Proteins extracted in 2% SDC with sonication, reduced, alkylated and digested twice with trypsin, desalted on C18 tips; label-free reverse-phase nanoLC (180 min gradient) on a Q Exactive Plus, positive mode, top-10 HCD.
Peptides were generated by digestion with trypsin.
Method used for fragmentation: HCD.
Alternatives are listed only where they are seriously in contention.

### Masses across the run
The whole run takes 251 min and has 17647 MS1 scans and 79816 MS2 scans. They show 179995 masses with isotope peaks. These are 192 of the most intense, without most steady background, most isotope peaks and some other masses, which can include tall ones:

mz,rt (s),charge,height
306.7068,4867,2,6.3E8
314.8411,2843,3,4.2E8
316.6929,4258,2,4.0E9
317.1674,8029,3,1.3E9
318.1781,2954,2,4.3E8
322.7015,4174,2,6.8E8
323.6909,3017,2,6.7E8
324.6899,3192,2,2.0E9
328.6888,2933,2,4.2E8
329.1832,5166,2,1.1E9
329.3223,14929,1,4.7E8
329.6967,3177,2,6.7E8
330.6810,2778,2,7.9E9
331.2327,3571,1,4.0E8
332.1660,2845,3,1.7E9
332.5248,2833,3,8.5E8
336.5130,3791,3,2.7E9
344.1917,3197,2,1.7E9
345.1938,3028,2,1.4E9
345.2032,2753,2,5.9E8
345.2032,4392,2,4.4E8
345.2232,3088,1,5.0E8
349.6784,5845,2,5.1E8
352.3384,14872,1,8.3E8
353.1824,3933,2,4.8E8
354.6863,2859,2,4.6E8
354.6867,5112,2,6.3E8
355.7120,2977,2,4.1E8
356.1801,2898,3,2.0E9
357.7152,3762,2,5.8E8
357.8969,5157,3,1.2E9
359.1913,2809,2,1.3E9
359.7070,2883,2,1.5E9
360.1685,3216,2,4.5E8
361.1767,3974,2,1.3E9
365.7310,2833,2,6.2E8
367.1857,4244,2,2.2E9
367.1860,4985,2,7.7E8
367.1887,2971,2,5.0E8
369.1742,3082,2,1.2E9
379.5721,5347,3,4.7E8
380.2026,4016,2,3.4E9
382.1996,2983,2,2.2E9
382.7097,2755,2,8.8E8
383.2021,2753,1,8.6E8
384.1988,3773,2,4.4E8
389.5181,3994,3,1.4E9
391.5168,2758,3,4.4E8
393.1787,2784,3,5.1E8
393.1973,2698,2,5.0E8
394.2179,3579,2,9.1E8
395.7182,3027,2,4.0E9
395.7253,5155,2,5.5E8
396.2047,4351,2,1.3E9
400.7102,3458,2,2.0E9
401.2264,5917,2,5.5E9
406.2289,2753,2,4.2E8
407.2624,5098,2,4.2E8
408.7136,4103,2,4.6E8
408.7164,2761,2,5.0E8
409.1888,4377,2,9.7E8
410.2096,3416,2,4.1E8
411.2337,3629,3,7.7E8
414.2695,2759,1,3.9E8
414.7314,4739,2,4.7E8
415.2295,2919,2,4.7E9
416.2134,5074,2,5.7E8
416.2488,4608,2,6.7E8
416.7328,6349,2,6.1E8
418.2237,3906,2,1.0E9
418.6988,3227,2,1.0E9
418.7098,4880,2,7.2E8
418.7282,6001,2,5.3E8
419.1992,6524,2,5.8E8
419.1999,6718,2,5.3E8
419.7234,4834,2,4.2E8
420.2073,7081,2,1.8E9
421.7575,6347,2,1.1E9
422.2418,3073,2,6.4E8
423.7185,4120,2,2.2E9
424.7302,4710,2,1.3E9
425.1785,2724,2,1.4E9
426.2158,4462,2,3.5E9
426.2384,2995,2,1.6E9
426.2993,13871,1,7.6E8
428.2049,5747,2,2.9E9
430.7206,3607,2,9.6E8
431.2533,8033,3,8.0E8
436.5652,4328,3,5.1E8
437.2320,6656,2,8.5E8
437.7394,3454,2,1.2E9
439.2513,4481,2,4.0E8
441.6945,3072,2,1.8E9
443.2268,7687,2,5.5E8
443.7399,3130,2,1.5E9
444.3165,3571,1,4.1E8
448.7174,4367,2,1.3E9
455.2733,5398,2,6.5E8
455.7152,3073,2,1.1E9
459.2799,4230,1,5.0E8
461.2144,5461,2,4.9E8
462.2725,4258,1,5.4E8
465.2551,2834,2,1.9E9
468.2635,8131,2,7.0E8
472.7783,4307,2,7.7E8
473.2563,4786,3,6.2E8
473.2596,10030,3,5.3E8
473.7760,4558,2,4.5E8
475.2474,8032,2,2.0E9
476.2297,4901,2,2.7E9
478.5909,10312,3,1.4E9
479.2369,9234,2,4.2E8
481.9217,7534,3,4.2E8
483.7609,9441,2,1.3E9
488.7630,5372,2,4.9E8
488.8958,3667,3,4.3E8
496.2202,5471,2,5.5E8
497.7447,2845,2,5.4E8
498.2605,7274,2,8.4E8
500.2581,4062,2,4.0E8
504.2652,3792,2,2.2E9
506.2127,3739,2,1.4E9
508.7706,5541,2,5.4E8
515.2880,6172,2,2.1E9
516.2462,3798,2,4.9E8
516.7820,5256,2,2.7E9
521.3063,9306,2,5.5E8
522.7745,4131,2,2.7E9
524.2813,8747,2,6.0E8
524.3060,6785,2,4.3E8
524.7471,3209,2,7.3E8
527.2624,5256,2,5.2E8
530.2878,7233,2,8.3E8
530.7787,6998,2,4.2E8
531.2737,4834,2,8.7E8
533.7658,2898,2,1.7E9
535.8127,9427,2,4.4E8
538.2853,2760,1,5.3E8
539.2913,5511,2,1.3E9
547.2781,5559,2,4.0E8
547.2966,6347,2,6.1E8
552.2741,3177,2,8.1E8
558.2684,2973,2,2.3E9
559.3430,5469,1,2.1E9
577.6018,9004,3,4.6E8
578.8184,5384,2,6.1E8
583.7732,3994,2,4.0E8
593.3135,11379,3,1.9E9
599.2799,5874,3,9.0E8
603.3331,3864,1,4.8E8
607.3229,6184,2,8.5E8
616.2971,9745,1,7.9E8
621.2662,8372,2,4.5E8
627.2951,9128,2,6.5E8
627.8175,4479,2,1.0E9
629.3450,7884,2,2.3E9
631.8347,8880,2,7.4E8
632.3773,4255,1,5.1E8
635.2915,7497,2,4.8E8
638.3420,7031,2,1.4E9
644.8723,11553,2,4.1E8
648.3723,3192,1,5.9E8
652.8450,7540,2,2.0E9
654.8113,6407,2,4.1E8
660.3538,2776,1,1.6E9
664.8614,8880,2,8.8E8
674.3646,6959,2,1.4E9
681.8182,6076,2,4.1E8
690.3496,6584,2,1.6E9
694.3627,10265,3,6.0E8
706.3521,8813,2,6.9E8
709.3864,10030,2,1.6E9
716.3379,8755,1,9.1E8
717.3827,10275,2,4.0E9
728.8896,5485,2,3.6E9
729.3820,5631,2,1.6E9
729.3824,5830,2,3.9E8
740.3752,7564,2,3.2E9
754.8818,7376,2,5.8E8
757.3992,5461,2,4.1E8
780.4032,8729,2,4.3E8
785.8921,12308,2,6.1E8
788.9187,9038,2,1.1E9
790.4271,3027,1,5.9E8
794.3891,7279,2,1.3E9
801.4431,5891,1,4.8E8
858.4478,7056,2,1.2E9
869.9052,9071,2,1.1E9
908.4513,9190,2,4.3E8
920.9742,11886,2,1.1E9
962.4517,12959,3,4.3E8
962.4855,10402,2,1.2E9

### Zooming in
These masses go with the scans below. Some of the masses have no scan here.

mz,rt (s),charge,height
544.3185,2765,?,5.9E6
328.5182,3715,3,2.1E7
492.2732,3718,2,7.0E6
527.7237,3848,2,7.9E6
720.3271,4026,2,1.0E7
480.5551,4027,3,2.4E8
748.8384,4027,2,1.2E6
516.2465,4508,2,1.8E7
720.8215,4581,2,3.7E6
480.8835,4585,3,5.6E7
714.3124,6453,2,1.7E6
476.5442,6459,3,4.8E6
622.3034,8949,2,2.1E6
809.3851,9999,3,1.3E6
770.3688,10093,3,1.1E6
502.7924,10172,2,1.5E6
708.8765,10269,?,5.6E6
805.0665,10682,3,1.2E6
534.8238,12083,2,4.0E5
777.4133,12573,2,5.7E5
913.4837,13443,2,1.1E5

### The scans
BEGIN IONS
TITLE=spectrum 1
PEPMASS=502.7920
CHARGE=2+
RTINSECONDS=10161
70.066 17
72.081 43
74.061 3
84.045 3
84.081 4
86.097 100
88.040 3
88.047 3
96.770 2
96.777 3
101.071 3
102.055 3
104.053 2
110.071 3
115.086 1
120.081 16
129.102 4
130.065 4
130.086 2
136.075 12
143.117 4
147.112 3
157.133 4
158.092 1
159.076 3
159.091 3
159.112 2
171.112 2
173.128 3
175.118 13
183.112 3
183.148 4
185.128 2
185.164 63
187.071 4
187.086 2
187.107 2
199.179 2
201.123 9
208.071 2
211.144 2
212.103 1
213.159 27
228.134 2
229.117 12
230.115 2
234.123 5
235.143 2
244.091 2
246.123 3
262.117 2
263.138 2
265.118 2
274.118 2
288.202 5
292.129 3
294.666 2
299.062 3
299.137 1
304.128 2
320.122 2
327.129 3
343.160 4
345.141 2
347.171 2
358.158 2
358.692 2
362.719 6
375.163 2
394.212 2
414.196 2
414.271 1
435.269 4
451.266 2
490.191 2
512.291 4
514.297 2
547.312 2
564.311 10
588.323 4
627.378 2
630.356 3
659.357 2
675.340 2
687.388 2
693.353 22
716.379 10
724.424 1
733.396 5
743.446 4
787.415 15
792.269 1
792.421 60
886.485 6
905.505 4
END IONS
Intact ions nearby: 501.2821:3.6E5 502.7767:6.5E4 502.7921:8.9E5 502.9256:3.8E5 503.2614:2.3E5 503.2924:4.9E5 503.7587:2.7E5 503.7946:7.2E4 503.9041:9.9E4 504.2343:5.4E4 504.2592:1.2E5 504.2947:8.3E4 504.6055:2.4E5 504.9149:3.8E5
Potential peptides:
  VIVEEFLR	very strong
Peak assignments: y1 175.118, y2 288.202, y3 435.269, y4 564.311, y5 693.353, y6 792.421, y7 905.505, b2 213.159, y1-NH3 158.092, y5-H2O 675.340, a2 185.164, internal VE-CO 201.123, internal VE 229.117, internal VEE 358.158, imm V 72.081, imm E-H2O 84.045, imm L/I 86.097, imm E 102.055, imm F 120.081

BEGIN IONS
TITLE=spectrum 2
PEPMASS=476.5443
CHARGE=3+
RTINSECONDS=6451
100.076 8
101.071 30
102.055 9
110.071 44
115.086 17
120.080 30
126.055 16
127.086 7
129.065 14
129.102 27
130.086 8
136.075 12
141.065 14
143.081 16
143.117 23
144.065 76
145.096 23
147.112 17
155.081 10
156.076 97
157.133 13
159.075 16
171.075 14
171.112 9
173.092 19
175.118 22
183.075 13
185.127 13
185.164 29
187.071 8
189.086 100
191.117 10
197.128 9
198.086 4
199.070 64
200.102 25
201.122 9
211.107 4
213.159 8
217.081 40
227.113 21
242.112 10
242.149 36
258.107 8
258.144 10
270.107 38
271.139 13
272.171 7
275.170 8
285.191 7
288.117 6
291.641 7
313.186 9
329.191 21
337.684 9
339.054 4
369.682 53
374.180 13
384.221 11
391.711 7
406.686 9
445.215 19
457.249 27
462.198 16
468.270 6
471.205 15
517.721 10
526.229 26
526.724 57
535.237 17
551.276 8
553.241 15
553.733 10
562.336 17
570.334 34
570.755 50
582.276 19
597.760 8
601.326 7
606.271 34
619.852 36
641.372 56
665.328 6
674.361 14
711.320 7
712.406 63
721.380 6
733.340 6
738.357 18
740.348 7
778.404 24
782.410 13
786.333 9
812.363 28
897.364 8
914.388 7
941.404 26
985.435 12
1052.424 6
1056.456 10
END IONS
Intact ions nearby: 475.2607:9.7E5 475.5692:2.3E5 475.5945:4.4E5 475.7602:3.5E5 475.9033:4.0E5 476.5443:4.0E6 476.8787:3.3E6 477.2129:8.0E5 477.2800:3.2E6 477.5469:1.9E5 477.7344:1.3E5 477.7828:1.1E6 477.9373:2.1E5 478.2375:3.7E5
Potential peptides:
  DTAAQETEHAFAH	very strong
Peak assignments: y1 156.076, y2 227.113, y3 374.180, y4 445.215, y5 582.276, y5 2+ 291.641, y6 711.320, y7 812.363, y7 2+ 406.686, y8 941.404, y8 2+ 471.205, y9 2+ 535.237, y10 2+ 570.755, y11 2+ 606.271, b2 217.081, b3 288.117, y8-H2O 2+ 462.198, y9-H2O 2+ 526.229, y9-NH3 2+ 526.724, y11-NH3 2+ 597.760, b2-H2O 199.070, b3-H2O 270.107, a2 189.086, internal AAQ 271.139, imm Q 101.071, imm E 102.055, imm H 110.071, imm F 120.080

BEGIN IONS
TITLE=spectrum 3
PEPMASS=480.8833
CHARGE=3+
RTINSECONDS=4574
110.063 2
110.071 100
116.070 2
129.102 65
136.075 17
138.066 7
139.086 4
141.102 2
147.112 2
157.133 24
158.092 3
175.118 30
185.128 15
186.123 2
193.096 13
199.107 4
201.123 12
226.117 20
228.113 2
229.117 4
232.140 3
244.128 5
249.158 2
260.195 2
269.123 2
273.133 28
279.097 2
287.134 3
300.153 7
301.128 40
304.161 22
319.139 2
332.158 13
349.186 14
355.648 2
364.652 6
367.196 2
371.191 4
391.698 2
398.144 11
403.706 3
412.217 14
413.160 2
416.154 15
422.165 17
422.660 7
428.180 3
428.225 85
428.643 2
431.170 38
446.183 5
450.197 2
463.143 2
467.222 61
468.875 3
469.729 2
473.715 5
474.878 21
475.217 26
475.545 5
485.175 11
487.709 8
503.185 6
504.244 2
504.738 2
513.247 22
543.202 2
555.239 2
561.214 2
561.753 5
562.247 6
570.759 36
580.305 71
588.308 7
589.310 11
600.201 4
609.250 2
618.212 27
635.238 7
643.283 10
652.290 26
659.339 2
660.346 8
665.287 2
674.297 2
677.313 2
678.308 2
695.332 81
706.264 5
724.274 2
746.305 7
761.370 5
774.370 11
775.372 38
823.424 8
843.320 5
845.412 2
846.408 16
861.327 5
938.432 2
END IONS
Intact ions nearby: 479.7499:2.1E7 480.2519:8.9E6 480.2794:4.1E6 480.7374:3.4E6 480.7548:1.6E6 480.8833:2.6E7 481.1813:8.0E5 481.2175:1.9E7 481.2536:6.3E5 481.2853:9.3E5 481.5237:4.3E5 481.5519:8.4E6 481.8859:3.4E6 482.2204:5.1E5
Potential peptides:
  HYN[+0.9840]SDKDLYER	very strong
Peak assignments: y1 175.118, y2 304.161, y3 467.222, y4 580.305, y5 695.332, y6 823.424, y6 2+ 412.217, y7 2+ 469.729, y8 2+ 513.247, y9 2+ 570.759, y10 2+ 652.290, b2 301.128, b3 416.154, b4 503.185, b5 618.212, b6 746.305, b7 861.327, b7 2+ 431.170, b8 2+ 487.709, y1-NH3 158.092, y2-NH3 287.134, y3-NH3 450.197, y5-NH3 678.308, y6-NH3 2+ 403.706, y8-H2O 2+ 504.244, y9-H2O 2+ 561.753, y9-NH3 2+ 562.247, y10-H2O 2+ 643.283, b3-H2O 398.144, b4-H2O 485.175, b5-H2O 600.201, b6-H2O 2+ 364.652, b7-H2O 843.320, b7-H2O 2+ 422.165, b7-NH3 2+ 422.660, a2 273.133, precursor-H2O 3+ 474.878, internal DL-CO 201.123, internal DL 229.117, internal DK 244.128, internal YN[+0.9840] 279.097, internal N[+0.9840]SDK 446.183, imm H 110.071, imm Y 136.075, precursor-H2O 3+ 13C 475.217

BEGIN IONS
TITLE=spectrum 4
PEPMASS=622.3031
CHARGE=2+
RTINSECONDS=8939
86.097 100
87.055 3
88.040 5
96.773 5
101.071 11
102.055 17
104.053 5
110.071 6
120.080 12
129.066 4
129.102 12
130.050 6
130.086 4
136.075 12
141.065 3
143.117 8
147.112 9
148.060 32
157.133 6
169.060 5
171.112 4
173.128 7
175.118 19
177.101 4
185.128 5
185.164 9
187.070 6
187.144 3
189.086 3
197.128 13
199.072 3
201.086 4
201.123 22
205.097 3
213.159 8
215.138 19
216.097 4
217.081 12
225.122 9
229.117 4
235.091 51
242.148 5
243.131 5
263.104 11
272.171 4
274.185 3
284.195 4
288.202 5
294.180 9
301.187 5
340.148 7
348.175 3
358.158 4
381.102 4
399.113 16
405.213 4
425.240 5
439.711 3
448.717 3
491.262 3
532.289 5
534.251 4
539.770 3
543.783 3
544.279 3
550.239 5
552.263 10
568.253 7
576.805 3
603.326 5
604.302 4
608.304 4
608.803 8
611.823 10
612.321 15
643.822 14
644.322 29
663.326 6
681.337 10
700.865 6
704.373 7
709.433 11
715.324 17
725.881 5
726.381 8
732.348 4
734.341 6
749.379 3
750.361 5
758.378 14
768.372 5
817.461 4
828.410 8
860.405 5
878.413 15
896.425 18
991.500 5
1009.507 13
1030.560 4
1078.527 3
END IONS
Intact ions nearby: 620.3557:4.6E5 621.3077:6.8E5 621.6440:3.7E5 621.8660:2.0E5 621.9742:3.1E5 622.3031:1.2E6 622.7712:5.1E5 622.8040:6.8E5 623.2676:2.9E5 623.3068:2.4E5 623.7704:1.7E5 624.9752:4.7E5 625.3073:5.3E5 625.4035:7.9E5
Potential peptides:
  EGMIHISQLSE	very strong
Peak assignments: y1 148.060, y2 235.091, y3 348.175, b2 187.070, b5 568.253, b6 681.337, b7 768.372, b8 896.425, b8 2+ 448.717, b9 1009.507, y1-H2O 130.050, y2-H2O 217.081, b2-H2O 169.060, b5-H2O 550.239, b6-H2O 663.326, b7-H2O 750.361, b8-H2O 878.413, b8-H2O 2+ 439.711, b9-H2O 991.500, b10-H2O 1078.527, b10-H2O 2+ 539.770, a1 102.055, imm L/I 86.097, imm Q 101.071, imm M 104.053, imm H 110.071

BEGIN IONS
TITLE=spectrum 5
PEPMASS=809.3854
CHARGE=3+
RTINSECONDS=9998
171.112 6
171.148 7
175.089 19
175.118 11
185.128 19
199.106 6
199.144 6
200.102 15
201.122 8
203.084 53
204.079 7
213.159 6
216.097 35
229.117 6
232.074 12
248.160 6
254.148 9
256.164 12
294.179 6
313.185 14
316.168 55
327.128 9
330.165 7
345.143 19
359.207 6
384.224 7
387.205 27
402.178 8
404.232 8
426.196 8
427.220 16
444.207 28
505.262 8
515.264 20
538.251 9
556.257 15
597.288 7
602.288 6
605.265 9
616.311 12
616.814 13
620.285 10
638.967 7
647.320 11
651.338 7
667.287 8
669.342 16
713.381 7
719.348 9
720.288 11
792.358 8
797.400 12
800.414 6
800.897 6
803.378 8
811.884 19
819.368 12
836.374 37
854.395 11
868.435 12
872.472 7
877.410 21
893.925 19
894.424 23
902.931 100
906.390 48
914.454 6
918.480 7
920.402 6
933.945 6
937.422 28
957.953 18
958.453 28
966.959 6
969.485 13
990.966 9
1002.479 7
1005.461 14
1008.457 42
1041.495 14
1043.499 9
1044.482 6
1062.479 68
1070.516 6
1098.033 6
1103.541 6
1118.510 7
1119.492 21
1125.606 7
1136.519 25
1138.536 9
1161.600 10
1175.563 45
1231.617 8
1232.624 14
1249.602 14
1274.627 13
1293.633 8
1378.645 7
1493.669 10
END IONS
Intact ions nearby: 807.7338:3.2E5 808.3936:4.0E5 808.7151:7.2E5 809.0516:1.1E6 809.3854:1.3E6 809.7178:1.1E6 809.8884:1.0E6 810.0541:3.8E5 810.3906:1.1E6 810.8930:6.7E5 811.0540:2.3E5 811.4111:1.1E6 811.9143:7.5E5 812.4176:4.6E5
Potential peptides:
  C[+57.0215]ALTNLMGQGSPC[+57.0215]PDHGSALALR	strong
Peak assignments: y1 175.118, y12 1293.633, y12 2+ 647.320, y14 2+ 719.348, y16 2+ 811.884, y17 2+ 877.410, y18 2+ 933.945, y19 2+ 990.966, y20 2+ 1041.495, y21 2+ 1098.033, b2 232.074, a2 204.079, precursor-H2O 3+ 803.378

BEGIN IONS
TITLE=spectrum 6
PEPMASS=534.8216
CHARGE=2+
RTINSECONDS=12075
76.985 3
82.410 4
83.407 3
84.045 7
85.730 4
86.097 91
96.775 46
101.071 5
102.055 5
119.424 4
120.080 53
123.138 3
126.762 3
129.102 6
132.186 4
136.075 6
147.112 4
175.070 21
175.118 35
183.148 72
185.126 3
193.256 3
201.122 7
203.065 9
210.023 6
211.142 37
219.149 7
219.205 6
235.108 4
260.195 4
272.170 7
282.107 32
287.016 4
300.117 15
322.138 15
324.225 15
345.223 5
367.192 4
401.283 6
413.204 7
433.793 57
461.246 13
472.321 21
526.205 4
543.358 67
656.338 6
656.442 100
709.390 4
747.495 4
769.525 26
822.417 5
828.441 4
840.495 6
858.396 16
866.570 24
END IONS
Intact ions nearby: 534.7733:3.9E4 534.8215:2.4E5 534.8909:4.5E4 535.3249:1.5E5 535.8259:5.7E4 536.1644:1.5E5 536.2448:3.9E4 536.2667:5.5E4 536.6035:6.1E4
Potential peptides:
  DSPIIAALIR	very strong
Peak assignments: y1 175.118, y3 401.283, y4 472.321, y5 543.358, y6 656.442, y7 769.525, y8 866.570, y8 2+ 433.793, b2 203.065, b3 300.117, b4 413.204, b3-H2O 282.107, a2 175.070, internal PI-CO 183.148, internal IA 185.126, internal PI 211.142, internal PII 324.225, imm L/I 86.097

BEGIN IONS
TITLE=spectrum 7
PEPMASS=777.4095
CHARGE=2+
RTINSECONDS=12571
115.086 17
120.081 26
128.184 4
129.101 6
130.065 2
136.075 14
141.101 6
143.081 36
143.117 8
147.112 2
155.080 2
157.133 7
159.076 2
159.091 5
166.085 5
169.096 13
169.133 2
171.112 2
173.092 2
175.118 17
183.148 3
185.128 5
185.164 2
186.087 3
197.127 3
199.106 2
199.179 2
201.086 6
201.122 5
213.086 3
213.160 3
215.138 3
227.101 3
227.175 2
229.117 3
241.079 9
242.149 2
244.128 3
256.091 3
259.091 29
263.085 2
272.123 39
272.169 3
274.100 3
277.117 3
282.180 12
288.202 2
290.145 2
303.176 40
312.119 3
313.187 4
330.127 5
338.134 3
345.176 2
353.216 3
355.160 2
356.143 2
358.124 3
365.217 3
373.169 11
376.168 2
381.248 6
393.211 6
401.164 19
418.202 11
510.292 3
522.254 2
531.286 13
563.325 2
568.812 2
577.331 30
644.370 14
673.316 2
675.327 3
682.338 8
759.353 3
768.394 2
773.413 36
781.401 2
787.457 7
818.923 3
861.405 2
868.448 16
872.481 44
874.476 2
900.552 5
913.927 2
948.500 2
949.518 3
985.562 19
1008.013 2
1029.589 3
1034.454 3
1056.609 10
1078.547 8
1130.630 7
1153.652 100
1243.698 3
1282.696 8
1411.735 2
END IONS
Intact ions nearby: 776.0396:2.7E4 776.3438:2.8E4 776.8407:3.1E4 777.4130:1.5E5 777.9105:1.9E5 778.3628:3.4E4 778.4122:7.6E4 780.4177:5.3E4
Potential peptides:
  AAEEPALVELLDQR	very strong
Peak assignments: y1 175.118, y2 303.176, y3 418.202, y4 531.286, y5 644.370, y6 773.413, y7 872.481, y8 985.562, y9 1056.609, y10 1153.652, y10 2+ 577.331, y11 1282.696, y12 1411.735, b2 143.081, b3 272.123, b4 401.164, b7 682.338, b8 781.401, y10-NH3 2+ 568.812, a2 115.086, a3 244.128, a4 373.169, internal PA-CO 141.101, internal AL-CO 157.133, internal PA 169.096, internal AE-CO 173.092, internal AL 185.128, internal LV-CO 185.164, internal EP-CO 199.106, internal LL-CO 199.179, internal AE 201.086, internal VE-CO 201.122, internal LV 213.160, internal EP 227.101, internal LL 227.175, internal VE 229.117, internal EE-H2O 241.079, internal EE 259.091, internal PAL 282.180, internal AEE-H2O 312.119, internal AEE 330.127, internal EEP-H2O 338.134, internal EEP 356.143, internal PALV 381.248, internal PALVE 510.292

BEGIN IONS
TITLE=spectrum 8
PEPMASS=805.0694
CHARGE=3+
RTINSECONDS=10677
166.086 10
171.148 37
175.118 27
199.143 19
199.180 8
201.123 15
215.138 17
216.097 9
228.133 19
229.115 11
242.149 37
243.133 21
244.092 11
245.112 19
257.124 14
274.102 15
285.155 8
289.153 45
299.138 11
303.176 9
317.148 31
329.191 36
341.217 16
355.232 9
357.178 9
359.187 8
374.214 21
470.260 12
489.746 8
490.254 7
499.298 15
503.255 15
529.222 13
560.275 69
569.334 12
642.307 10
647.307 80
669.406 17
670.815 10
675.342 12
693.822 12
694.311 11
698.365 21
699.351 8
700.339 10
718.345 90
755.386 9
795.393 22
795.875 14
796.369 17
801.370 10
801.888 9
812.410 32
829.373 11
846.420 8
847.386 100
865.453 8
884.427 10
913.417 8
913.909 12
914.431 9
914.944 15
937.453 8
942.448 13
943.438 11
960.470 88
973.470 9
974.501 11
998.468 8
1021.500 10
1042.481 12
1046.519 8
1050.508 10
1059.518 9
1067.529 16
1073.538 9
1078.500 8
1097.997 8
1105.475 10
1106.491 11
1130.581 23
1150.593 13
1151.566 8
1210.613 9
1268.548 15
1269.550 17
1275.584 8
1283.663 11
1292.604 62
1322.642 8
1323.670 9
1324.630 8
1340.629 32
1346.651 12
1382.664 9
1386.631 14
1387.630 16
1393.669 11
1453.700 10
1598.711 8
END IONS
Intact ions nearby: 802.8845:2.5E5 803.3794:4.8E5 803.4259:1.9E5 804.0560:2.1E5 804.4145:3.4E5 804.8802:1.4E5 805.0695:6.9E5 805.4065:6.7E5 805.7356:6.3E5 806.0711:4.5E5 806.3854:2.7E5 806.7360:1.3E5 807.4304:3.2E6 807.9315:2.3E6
Potential peptides:
  IQLDVENPSASEGILEASGEAQR	very strong
Peak assignments: y1 175.118, y2 303.176, y3 374.214, y4 503.255, y5 560.275, y6 647.307, y7 718.345, y8 847.386, y9 960.470, y11 1130.581, y13 1346.651, b2 242.149, b3 355.232, b4 470.260, b6 698.365, b7 812.410, b10 1067.529, b13 1340.629, b14 1453.700, y7-H2O 700.339, y8-H2O 829.373, y9-NH3 943.438, b7-NH3 795.393, b10-NH3 1050.508, internal LE-CO 215.138, internal ASG 216.097, internal LE 243.133, internal EN 244.092, internal SEG 274.102, internal QLD 357.178, internal PSASEG 529.222

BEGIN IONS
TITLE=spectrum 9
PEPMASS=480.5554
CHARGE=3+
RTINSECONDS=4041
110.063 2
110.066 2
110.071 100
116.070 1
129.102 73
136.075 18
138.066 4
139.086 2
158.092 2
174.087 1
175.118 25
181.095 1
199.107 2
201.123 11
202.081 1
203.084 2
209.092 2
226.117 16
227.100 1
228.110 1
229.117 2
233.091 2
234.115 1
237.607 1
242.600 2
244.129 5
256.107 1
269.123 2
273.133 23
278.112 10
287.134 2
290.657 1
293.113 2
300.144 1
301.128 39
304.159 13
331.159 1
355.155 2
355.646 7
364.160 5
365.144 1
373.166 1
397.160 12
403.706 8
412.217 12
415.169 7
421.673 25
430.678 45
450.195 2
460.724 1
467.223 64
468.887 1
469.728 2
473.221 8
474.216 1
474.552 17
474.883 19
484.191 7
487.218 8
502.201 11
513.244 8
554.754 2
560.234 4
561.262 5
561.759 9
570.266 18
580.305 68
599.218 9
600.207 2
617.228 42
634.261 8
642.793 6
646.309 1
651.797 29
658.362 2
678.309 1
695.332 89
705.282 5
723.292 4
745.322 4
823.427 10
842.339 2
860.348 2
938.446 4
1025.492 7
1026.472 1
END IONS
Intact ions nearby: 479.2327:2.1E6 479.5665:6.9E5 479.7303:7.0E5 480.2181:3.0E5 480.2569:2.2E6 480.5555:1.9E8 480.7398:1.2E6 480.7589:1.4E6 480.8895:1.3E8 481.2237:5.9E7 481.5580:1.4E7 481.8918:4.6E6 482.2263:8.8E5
Relative to scan 3, this peptide measures about 0.98 Da lighter. Recurring here: scan 3's y2, y3, y4, y5, y6, y6 2+, y7 2+ and y8 2+. Moved by the same mass: scan 3's b3 to 415.169, b4 to 502.201, b5 to 617.228, b6 to 745.322, b7 to 860.348.
Potential peptides:
  HYNSDKDLYER	very strong
Peak assignments: y1 175.118, y2 304.159, y3 467.223, y3 2+ 234.115, y4 580.305, y4 2+ 290.657, y5 695.332, y6 823.427, y6 2+ 412.217, y7 938.446, y7 2+ 469.728, y8 1025.492, y8 2+ 513.244, y9 2+ 570.266, y10 2+ 651.797, b2 301.128, b3 415.169, b4 502.201, b5 617.228, b6 745.322, b6 2+ 373.166, b7 860.348, b7 2+ 430.678, b8 2+ 487.218, y1-NH3 158.092, y2-NH3 287.134, y3-NH3 450.195, y5-NH3 678.309, y6-NH3 2+ 403.706, y7-H2O 2+ 460.724, y9-H2O 2+ 561.262, y9-NH3 2+ 561.759, y10-H2O 2+ 642.793, b3-H2O 397.160, b4-H2O 484.191, b4-H2O 2+ 242.600, b5-H2O 599.218, b5-NH3 600.207, b6-H2O 2+ 364.160, b7-H2O 842.339, b7-H2O 2+ 421.673, b9-NH3 2+ 560.234, a2 273.133, precursor-H2O 3+ 474.552, precursor-NH3 3+ 474.883, internal NS-CO 174.087, internal DL-CO 201.123, internal NS 202.081, internal DL 229.117, internal DK 244.129, internal YN 278.112, internal YE 293.113, internal SDK 331.159, internal YNS 365.144, imm H 110.071, imm Y 136.075

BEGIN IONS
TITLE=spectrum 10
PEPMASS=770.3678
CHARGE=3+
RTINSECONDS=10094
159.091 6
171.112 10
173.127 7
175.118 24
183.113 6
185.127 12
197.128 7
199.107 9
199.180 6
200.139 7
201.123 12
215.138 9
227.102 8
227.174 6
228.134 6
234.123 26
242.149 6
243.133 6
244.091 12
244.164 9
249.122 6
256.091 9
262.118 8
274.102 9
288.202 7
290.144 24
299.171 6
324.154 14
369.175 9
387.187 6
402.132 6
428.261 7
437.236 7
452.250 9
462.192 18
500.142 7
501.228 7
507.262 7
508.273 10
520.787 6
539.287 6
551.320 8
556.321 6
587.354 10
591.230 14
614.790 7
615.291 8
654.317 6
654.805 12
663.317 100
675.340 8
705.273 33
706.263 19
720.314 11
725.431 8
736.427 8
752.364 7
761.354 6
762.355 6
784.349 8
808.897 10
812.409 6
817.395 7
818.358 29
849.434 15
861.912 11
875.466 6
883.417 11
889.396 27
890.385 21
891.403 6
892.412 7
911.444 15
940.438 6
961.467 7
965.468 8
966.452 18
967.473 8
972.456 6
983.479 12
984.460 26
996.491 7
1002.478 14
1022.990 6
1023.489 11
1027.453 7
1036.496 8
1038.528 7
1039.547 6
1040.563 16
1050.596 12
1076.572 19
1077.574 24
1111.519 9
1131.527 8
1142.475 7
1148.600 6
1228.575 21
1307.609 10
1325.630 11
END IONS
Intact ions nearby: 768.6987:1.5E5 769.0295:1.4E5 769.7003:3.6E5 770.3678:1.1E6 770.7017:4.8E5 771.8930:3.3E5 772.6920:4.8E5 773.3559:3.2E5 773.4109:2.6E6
Potential peptides:
  YKEN[+0.9840]FTVTPPEIALNEGDDR	strong
Peak assignments: y1 175.118, y2 290.144, y4 462.192, y5 591.230, y6 705.273, y7 818.358, y8 889.396, y9 1002.478, y10 1131.527, y11 1228.575, y11 2+ 614.790, y12 1325.630, y12 2+ 663.317, b6 784.349, b7 883.417, b8 984.460, b11 1307.609, b11 2+ 654.317, y12-NH3 2+ 654.805, b8-H2O 966.452, internal ALN 299.171, internal PPE 324.154, internal PPEI 437.236, internal PPEIA 508.273, y11 2+ 13C 615.291

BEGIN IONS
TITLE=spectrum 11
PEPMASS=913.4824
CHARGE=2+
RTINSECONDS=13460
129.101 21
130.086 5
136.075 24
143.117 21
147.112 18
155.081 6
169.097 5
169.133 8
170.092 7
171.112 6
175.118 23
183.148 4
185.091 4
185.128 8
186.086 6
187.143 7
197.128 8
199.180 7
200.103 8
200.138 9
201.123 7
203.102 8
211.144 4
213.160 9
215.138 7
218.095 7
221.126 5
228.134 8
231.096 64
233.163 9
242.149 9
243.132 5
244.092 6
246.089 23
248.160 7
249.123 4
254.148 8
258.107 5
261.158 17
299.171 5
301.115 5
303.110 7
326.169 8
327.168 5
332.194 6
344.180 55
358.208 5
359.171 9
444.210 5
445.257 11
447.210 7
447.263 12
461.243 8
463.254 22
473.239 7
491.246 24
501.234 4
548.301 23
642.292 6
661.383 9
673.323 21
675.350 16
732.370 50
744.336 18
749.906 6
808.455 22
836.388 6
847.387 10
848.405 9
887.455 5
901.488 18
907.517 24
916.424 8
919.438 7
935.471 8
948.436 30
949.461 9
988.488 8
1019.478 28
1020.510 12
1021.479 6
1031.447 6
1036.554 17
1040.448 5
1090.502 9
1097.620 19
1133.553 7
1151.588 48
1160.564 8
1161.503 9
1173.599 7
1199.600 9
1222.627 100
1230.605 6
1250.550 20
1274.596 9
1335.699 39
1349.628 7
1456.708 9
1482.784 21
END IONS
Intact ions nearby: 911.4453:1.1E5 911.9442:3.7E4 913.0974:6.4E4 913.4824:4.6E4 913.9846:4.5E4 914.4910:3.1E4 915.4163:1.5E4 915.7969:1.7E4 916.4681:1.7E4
Potential peptides:
  TELFIADEVFLTGTAAK	very strong
Peak assignments: y1 147.112, y6 548.301, y7 661.383, y8 808.455, y9 907.517, y10 1036.554, y11 1151.588, y12 1222.627, y13 1335.699, y14 1482.784, b2 231.096, b3 344.180, b4 491.246, b8 919.438, y1-H2O 129.101, y1-NH3 130.086, y2-H2O 200.138, y2-NH3 201.123, y9-H2O 2+ 445.257, b3-H2O 326.169, b4-H2O 473.239, a2 203.102, a4 463.254, internal FIA 332.194

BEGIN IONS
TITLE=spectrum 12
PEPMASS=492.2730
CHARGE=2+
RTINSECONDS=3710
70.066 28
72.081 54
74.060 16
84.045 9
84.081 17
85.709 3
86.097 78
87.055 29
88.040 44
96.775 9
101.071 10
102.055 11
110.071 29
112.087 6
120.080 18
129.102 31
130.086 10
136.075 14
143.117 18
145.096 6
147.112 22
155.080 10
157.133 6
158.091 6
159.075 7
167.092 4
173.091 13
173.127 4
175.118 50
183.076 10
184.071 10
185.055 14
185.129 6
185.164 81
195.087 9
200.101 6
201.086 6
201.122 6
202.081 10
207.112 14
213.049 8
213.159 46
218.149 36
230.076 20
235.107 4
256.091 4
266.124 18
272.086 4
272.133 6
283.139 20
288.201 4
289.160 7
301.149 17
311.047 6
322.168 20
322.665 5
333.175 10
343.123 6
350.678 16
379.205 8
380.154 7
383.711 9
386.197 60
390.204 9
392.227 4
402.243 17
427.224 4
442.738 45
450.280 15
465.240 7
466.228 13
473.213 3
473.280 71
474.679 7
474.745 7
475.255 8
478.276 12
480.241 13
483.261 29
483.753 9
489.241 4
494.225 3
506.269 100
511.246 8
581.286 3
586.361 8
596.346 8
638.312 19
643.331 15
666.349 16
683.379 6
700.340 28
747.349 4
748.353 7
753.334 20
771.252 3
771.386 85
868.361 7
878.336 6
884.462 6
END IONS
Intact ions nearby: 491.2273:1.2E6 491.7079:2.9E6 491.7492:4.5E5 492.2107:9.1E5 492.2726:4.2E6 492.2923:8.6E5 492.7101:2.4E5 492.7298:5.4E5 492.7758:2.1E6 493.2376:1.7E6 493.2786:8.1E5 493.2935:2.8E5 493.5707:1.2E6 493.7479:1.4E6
Potential peptides:
  VLAGHPAYR	very strong
Peak assignments: y1 175.118, y4 506.269, y5 643.331, y5 2+ 322.168, y6 2+ 350.678, y7 771.386, y7 2+ 386.197, y8 884.462, y8 2+ 442.738, b2 213.159, b5 478.276, y1-NH3 158.091, y4-NH3 489.241, a2 185.164, a5 450.280, internal LA-CO 157.133, internal GH-CO 167.092, internal LA 185.129, internal GH 195.087, internal AY-CO 207.112, internal AY 235.107, internal AGH 266.124, internal LAGH 379.205, imm P 70.066, imm V 72.081, imm L/I 86.097, imm H 110.071, imm R-NH3 112.087, imm Y 136.075

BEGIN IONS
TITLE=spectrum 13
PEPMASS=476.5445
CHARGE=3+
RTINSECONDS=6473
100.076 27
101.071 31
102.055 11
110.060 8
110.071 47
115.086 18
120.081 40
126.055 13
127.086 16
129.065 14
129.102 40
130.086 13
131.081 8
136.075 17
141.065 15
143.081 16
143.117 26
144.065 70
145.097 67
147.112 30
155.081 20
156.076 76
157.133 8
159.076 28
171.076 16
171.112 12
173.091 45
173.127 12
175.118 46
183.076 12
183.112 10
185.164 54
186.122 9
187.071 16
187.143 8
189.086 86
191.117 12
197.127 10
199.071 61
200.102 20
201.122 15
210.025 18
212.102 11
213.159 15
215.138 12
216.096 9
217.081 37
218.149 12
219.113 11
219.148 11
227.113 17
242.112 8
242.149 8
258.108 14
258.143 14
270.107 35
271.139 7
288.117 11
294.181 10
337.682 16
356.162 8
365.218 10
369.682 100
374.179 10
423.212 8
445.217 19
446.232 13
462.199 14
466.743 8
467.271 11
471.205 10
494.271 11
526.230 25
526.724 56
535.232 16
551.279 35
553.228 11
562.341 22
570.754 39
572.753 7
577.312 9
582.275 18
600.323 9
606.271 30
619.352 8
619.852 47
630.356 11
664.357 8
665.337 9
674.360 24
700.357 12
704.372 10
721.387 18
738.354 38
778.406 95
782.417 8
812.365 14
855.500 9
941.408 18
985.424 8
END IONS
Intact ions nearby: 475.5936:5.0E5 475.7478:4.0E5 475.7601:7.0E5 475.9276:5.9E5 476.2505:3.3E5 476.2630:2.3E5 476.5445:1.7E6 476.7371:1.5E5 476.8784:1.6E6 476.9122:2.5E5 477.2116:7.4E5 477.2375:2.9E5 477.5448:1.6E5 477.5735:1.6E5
Same precursor as scan 2 and at about the same time. Recurring here: scan 2's y4, y5, y7, y8, y8 2+, y9 2+, y10 2+ and y11 2+.
Potential peptides:
  DTAAQETEHAFAH	very strong
Peak assignments: y1 156.076, y2 227.113, y3 374.179, y4 445.217, y5 582.275, y6 2+ 356.162, y7 812.365, y8 941.408, y8 2+ 471.205, y9 2+ 535.232, y10 2+ 570.754, y11 2+ 606.271, b2 217.081, b3 288.117, y8-H2O 2+ 462.199, y9-H2O 2+ 526.230, y9-NH3 2+ 526.724, b2-H2O 199.071, b3-H2O 270.107, a2 189.086, internal AAQ 271.139, imm Q 101.071, imm E 102.055, imm H 110.071, imm F 120.081

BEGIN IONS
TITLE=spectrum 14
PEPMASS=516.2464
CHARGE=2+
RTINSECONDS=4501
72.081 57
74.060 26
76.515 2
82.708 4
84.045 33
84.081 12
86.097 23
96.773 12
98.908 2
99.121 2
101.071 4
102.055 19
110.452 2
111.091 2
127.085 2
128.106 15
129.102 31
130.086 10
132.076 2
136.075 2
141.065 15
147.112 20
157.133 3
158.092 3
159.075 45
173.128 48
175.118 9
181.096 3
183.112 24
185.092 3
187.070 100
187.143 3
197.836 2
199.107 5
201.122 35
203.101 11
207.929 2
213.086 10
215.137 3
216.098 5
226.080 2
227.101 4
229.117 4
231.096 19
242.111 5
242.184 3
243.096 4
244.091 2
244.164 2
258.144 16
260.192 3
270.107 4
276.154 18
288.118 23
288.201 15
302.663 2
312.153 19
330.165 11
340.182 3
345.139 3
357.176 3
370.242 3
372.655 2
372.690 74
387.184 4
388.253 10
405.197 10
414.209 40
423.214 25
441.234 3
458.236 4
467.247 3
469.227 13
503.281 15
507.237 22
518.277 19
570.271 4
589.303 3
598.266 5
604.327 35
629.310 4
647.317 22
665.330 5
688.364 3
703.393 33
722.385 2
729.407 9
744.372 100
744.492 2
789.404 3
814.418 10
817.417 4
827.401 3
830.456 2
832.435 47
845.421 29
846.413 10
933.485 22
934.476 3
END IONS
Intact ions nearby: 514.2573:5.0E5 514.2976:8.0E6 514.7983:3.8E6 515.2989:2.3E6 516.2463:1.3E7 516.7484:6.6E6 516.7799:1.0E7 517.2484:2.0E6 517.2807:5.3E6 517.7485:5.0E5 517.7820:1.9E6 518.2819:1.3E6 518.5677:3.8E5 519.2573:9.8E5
Potential peptides:
  GETPELEEK	very strong
Peak assignments: y1 147.112, y2 276.154, y3 405.197, y4 518.277, y5 647.317, y6 744.372, y6 2+ 372.690, y7 845.421, y7 2+ 423.214, b2 187.070, b3 288.118, y1-H2O 129.102, y1-NH3 130.086, y2-H2O 258.144, y3-H2O 387.184, y5-H2O 629.310, y7-H2O 2+ 414.209, b3-H2O 270.107, a2 159.075, precursor-H2O 2+ 507.237, internal TP-H2O 181.096, internal TP 199.107, internal ET-CO 203.101, internal ET-H2O 213.086, internal PE 227.101, internal ET 231.096, internal PEL 340.182, internal TPEL 441.234, internal PELE 469.227, internal PELEE 598.266, imm T 74.060, imm E-H2O 84.045, imm K-NH3 84.081, imm L/I 86.097, imm E 102.055
Further peaks fit a co-eluting peptide: VTEVTDQLK, charge 2, m/z 516.78; its peaks: b2 201.122, b3 330.165, y3 388.253, y4 503.281, y5 604.327, y6 703.393, y7 832.435, y8 933.485

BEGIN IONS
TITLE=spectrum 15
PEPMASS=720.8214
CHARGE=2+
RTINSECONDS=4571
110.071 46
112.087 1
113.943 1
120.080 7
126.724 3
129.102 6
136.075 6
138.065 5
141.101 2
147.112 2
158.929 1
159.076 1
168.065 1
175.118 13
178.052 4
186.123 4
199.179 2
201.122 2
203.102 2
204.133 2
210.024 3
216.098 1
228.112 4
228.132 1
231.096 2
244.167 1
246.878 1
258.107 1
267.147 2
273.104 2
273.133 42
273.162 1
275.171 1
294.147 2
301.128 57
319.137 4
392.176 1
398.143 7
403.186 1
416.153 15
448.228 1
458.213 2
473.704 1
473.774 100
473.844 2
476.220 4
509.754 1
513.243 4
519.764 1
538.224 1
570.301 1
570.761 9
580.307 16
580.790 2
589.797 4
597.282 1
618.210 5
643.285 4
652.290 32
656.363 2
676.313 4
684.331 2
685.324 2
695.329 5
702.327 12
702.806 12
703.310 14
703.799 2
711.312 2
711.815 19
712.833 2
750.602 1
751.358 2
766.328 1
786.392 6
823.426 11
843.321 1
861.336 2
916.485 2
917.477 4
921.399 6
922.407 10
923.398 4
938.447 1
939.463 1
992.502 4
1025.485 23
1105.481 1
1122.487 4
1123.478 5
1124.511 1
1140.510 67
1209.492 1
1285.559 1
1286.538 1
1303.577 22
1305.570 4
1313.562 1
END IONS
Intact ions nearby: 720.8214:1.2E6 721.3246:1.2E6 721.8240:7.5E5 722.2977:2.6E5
Same neutral mass as scan 3, in a different charge state and at about the same time. Recurring here: scan 3's b7, y1, y4, y5, y6, y8 2+, y9 2+ and y10 2+.
Potential peptides:
  HYN[+0.9840]SDKDLYER	very strong
Peak assignments: y1 175.118, y4 580.307, y5 695.329, y6 823.426, y7 938.447, y8 1025.485, y8 2+ 513.243, y9 1140.510, y9 2+ 570.761, y10 1303.577, y10 2+ 652.290, b2 301.128, b3 416.153, b5 618.210, b7 861.336, y9-H2O 1122.487, y9-NH3 1123.478, y10-H2O 1285.559, y10-NH3 1286.538, y10-H2O 2+ 643.285, b3-H2O 398.143, b7-H2O 843.321, a2 273.133, precursor-H2O 2+ 711.815, imm H 110.071, imm R-NH3 112.087, imm Y 136.075

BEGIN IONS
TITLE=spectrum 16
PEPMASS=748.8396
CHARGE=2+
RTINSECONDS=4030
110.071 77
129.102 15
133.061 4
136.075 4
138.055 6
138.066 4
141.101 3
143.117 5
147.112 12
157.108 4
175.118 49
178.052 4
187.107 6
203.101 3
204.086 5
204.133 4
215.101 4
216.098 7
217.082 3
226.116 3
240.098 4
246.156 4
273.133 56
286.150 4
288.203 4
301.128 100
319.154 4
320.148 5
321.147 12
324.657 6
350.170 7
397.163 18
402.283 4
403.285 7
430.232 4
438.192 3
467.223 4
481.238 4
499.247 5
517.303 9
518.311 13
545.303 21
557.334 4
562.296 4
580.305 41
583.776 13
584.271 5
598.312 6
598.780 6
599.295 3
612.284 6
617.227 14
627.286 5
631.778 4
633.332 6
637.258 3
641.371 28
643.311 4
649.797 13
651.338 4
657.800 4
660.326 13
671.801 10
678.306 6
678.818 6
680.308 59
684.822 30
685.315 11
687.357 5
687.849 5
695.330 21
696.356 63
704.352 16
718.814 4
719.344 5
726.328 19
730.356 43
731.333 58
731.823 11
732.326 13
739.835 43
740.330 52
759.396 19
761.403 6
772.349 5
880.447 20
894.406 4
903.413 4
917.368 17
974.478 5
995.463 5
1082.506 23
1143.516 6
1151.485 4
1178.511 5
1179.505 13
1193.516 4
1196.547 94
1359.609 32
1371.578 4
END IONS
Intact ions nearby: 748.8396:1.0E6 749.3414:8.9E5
Against scan 9, the neutral mass is about 57.02 Da heavier. Recurring here: that scan's b2, b5, y1, y3, y4 and y5. Moved by the same mass, divided by the ion's charge: scan 9's b7 to 917.368, y6 to 880.447, y8 to 1082.506, y9 2+ to 598.780, y10 2+ to 680.308.
Potential peptides:
  HYNSDK[+57.0215]DLYER	moderate
Peak assignments: y1 175.118, y3 467.223, y4 580.305, y5 695.330, y6 880.447, y8 1082.506, y9 1196.547, y9 2+ 598.780, y10 1359.609, y10 2+ 680.308, b2 301.128, b5 617.227, b7 917.368, b9 1193.516, y1-H2O 157.108, y2-H2O 286.150, y4-H2O 562.296, y5-NH3 678.306, y10-NH3 2+ 671.801, b3-H2O 397.163, a2 273.133, precursor-H2O 2+ 739.835, precursor-NH3 2+ 740.330, imm H 110.071, imm Y 136.075

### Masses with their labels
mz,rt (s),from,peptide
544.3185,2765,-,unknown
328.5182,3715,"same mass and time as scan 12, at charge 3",VLAGHPAYR
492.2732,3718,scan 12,VLAGHPAYR
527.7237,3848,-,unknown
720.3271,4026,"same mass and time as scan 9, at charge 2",HYNSDKDLYER
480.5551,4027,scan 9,HYNSDKDLYER
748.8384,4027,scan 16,HYNSDK[+57.0215]DLYER (uncertain)
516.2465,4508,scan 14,GETPELEEK
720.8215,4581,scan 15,HYN[+0.9840]SDKDLYER
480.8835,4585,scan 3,HYN[+0.9840]SDKDLYER
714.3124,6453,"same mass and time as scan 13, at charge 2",DTAAQETEHAFAH
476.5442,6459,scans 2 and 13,DTAAQETEHAFAH
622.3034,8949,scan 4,EGMIHISQLSE
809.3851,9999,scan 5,C[+57.0215]ALTNLMGQGSPC[+57.0215]PDHGSALALR
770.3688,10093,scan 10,YKEN[+0.9840]FTVTPPEIALNEGDDR
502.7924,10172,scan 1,VIVEEFLR
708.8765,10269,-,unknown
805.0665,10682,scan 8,IQLDVENPSASEGILEASGEAQR
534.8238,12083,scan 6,DSPIIAALIR
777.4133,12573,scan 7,AAEEPALVELLDQR
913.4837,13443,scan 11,TELFIADEVFLTGTAAK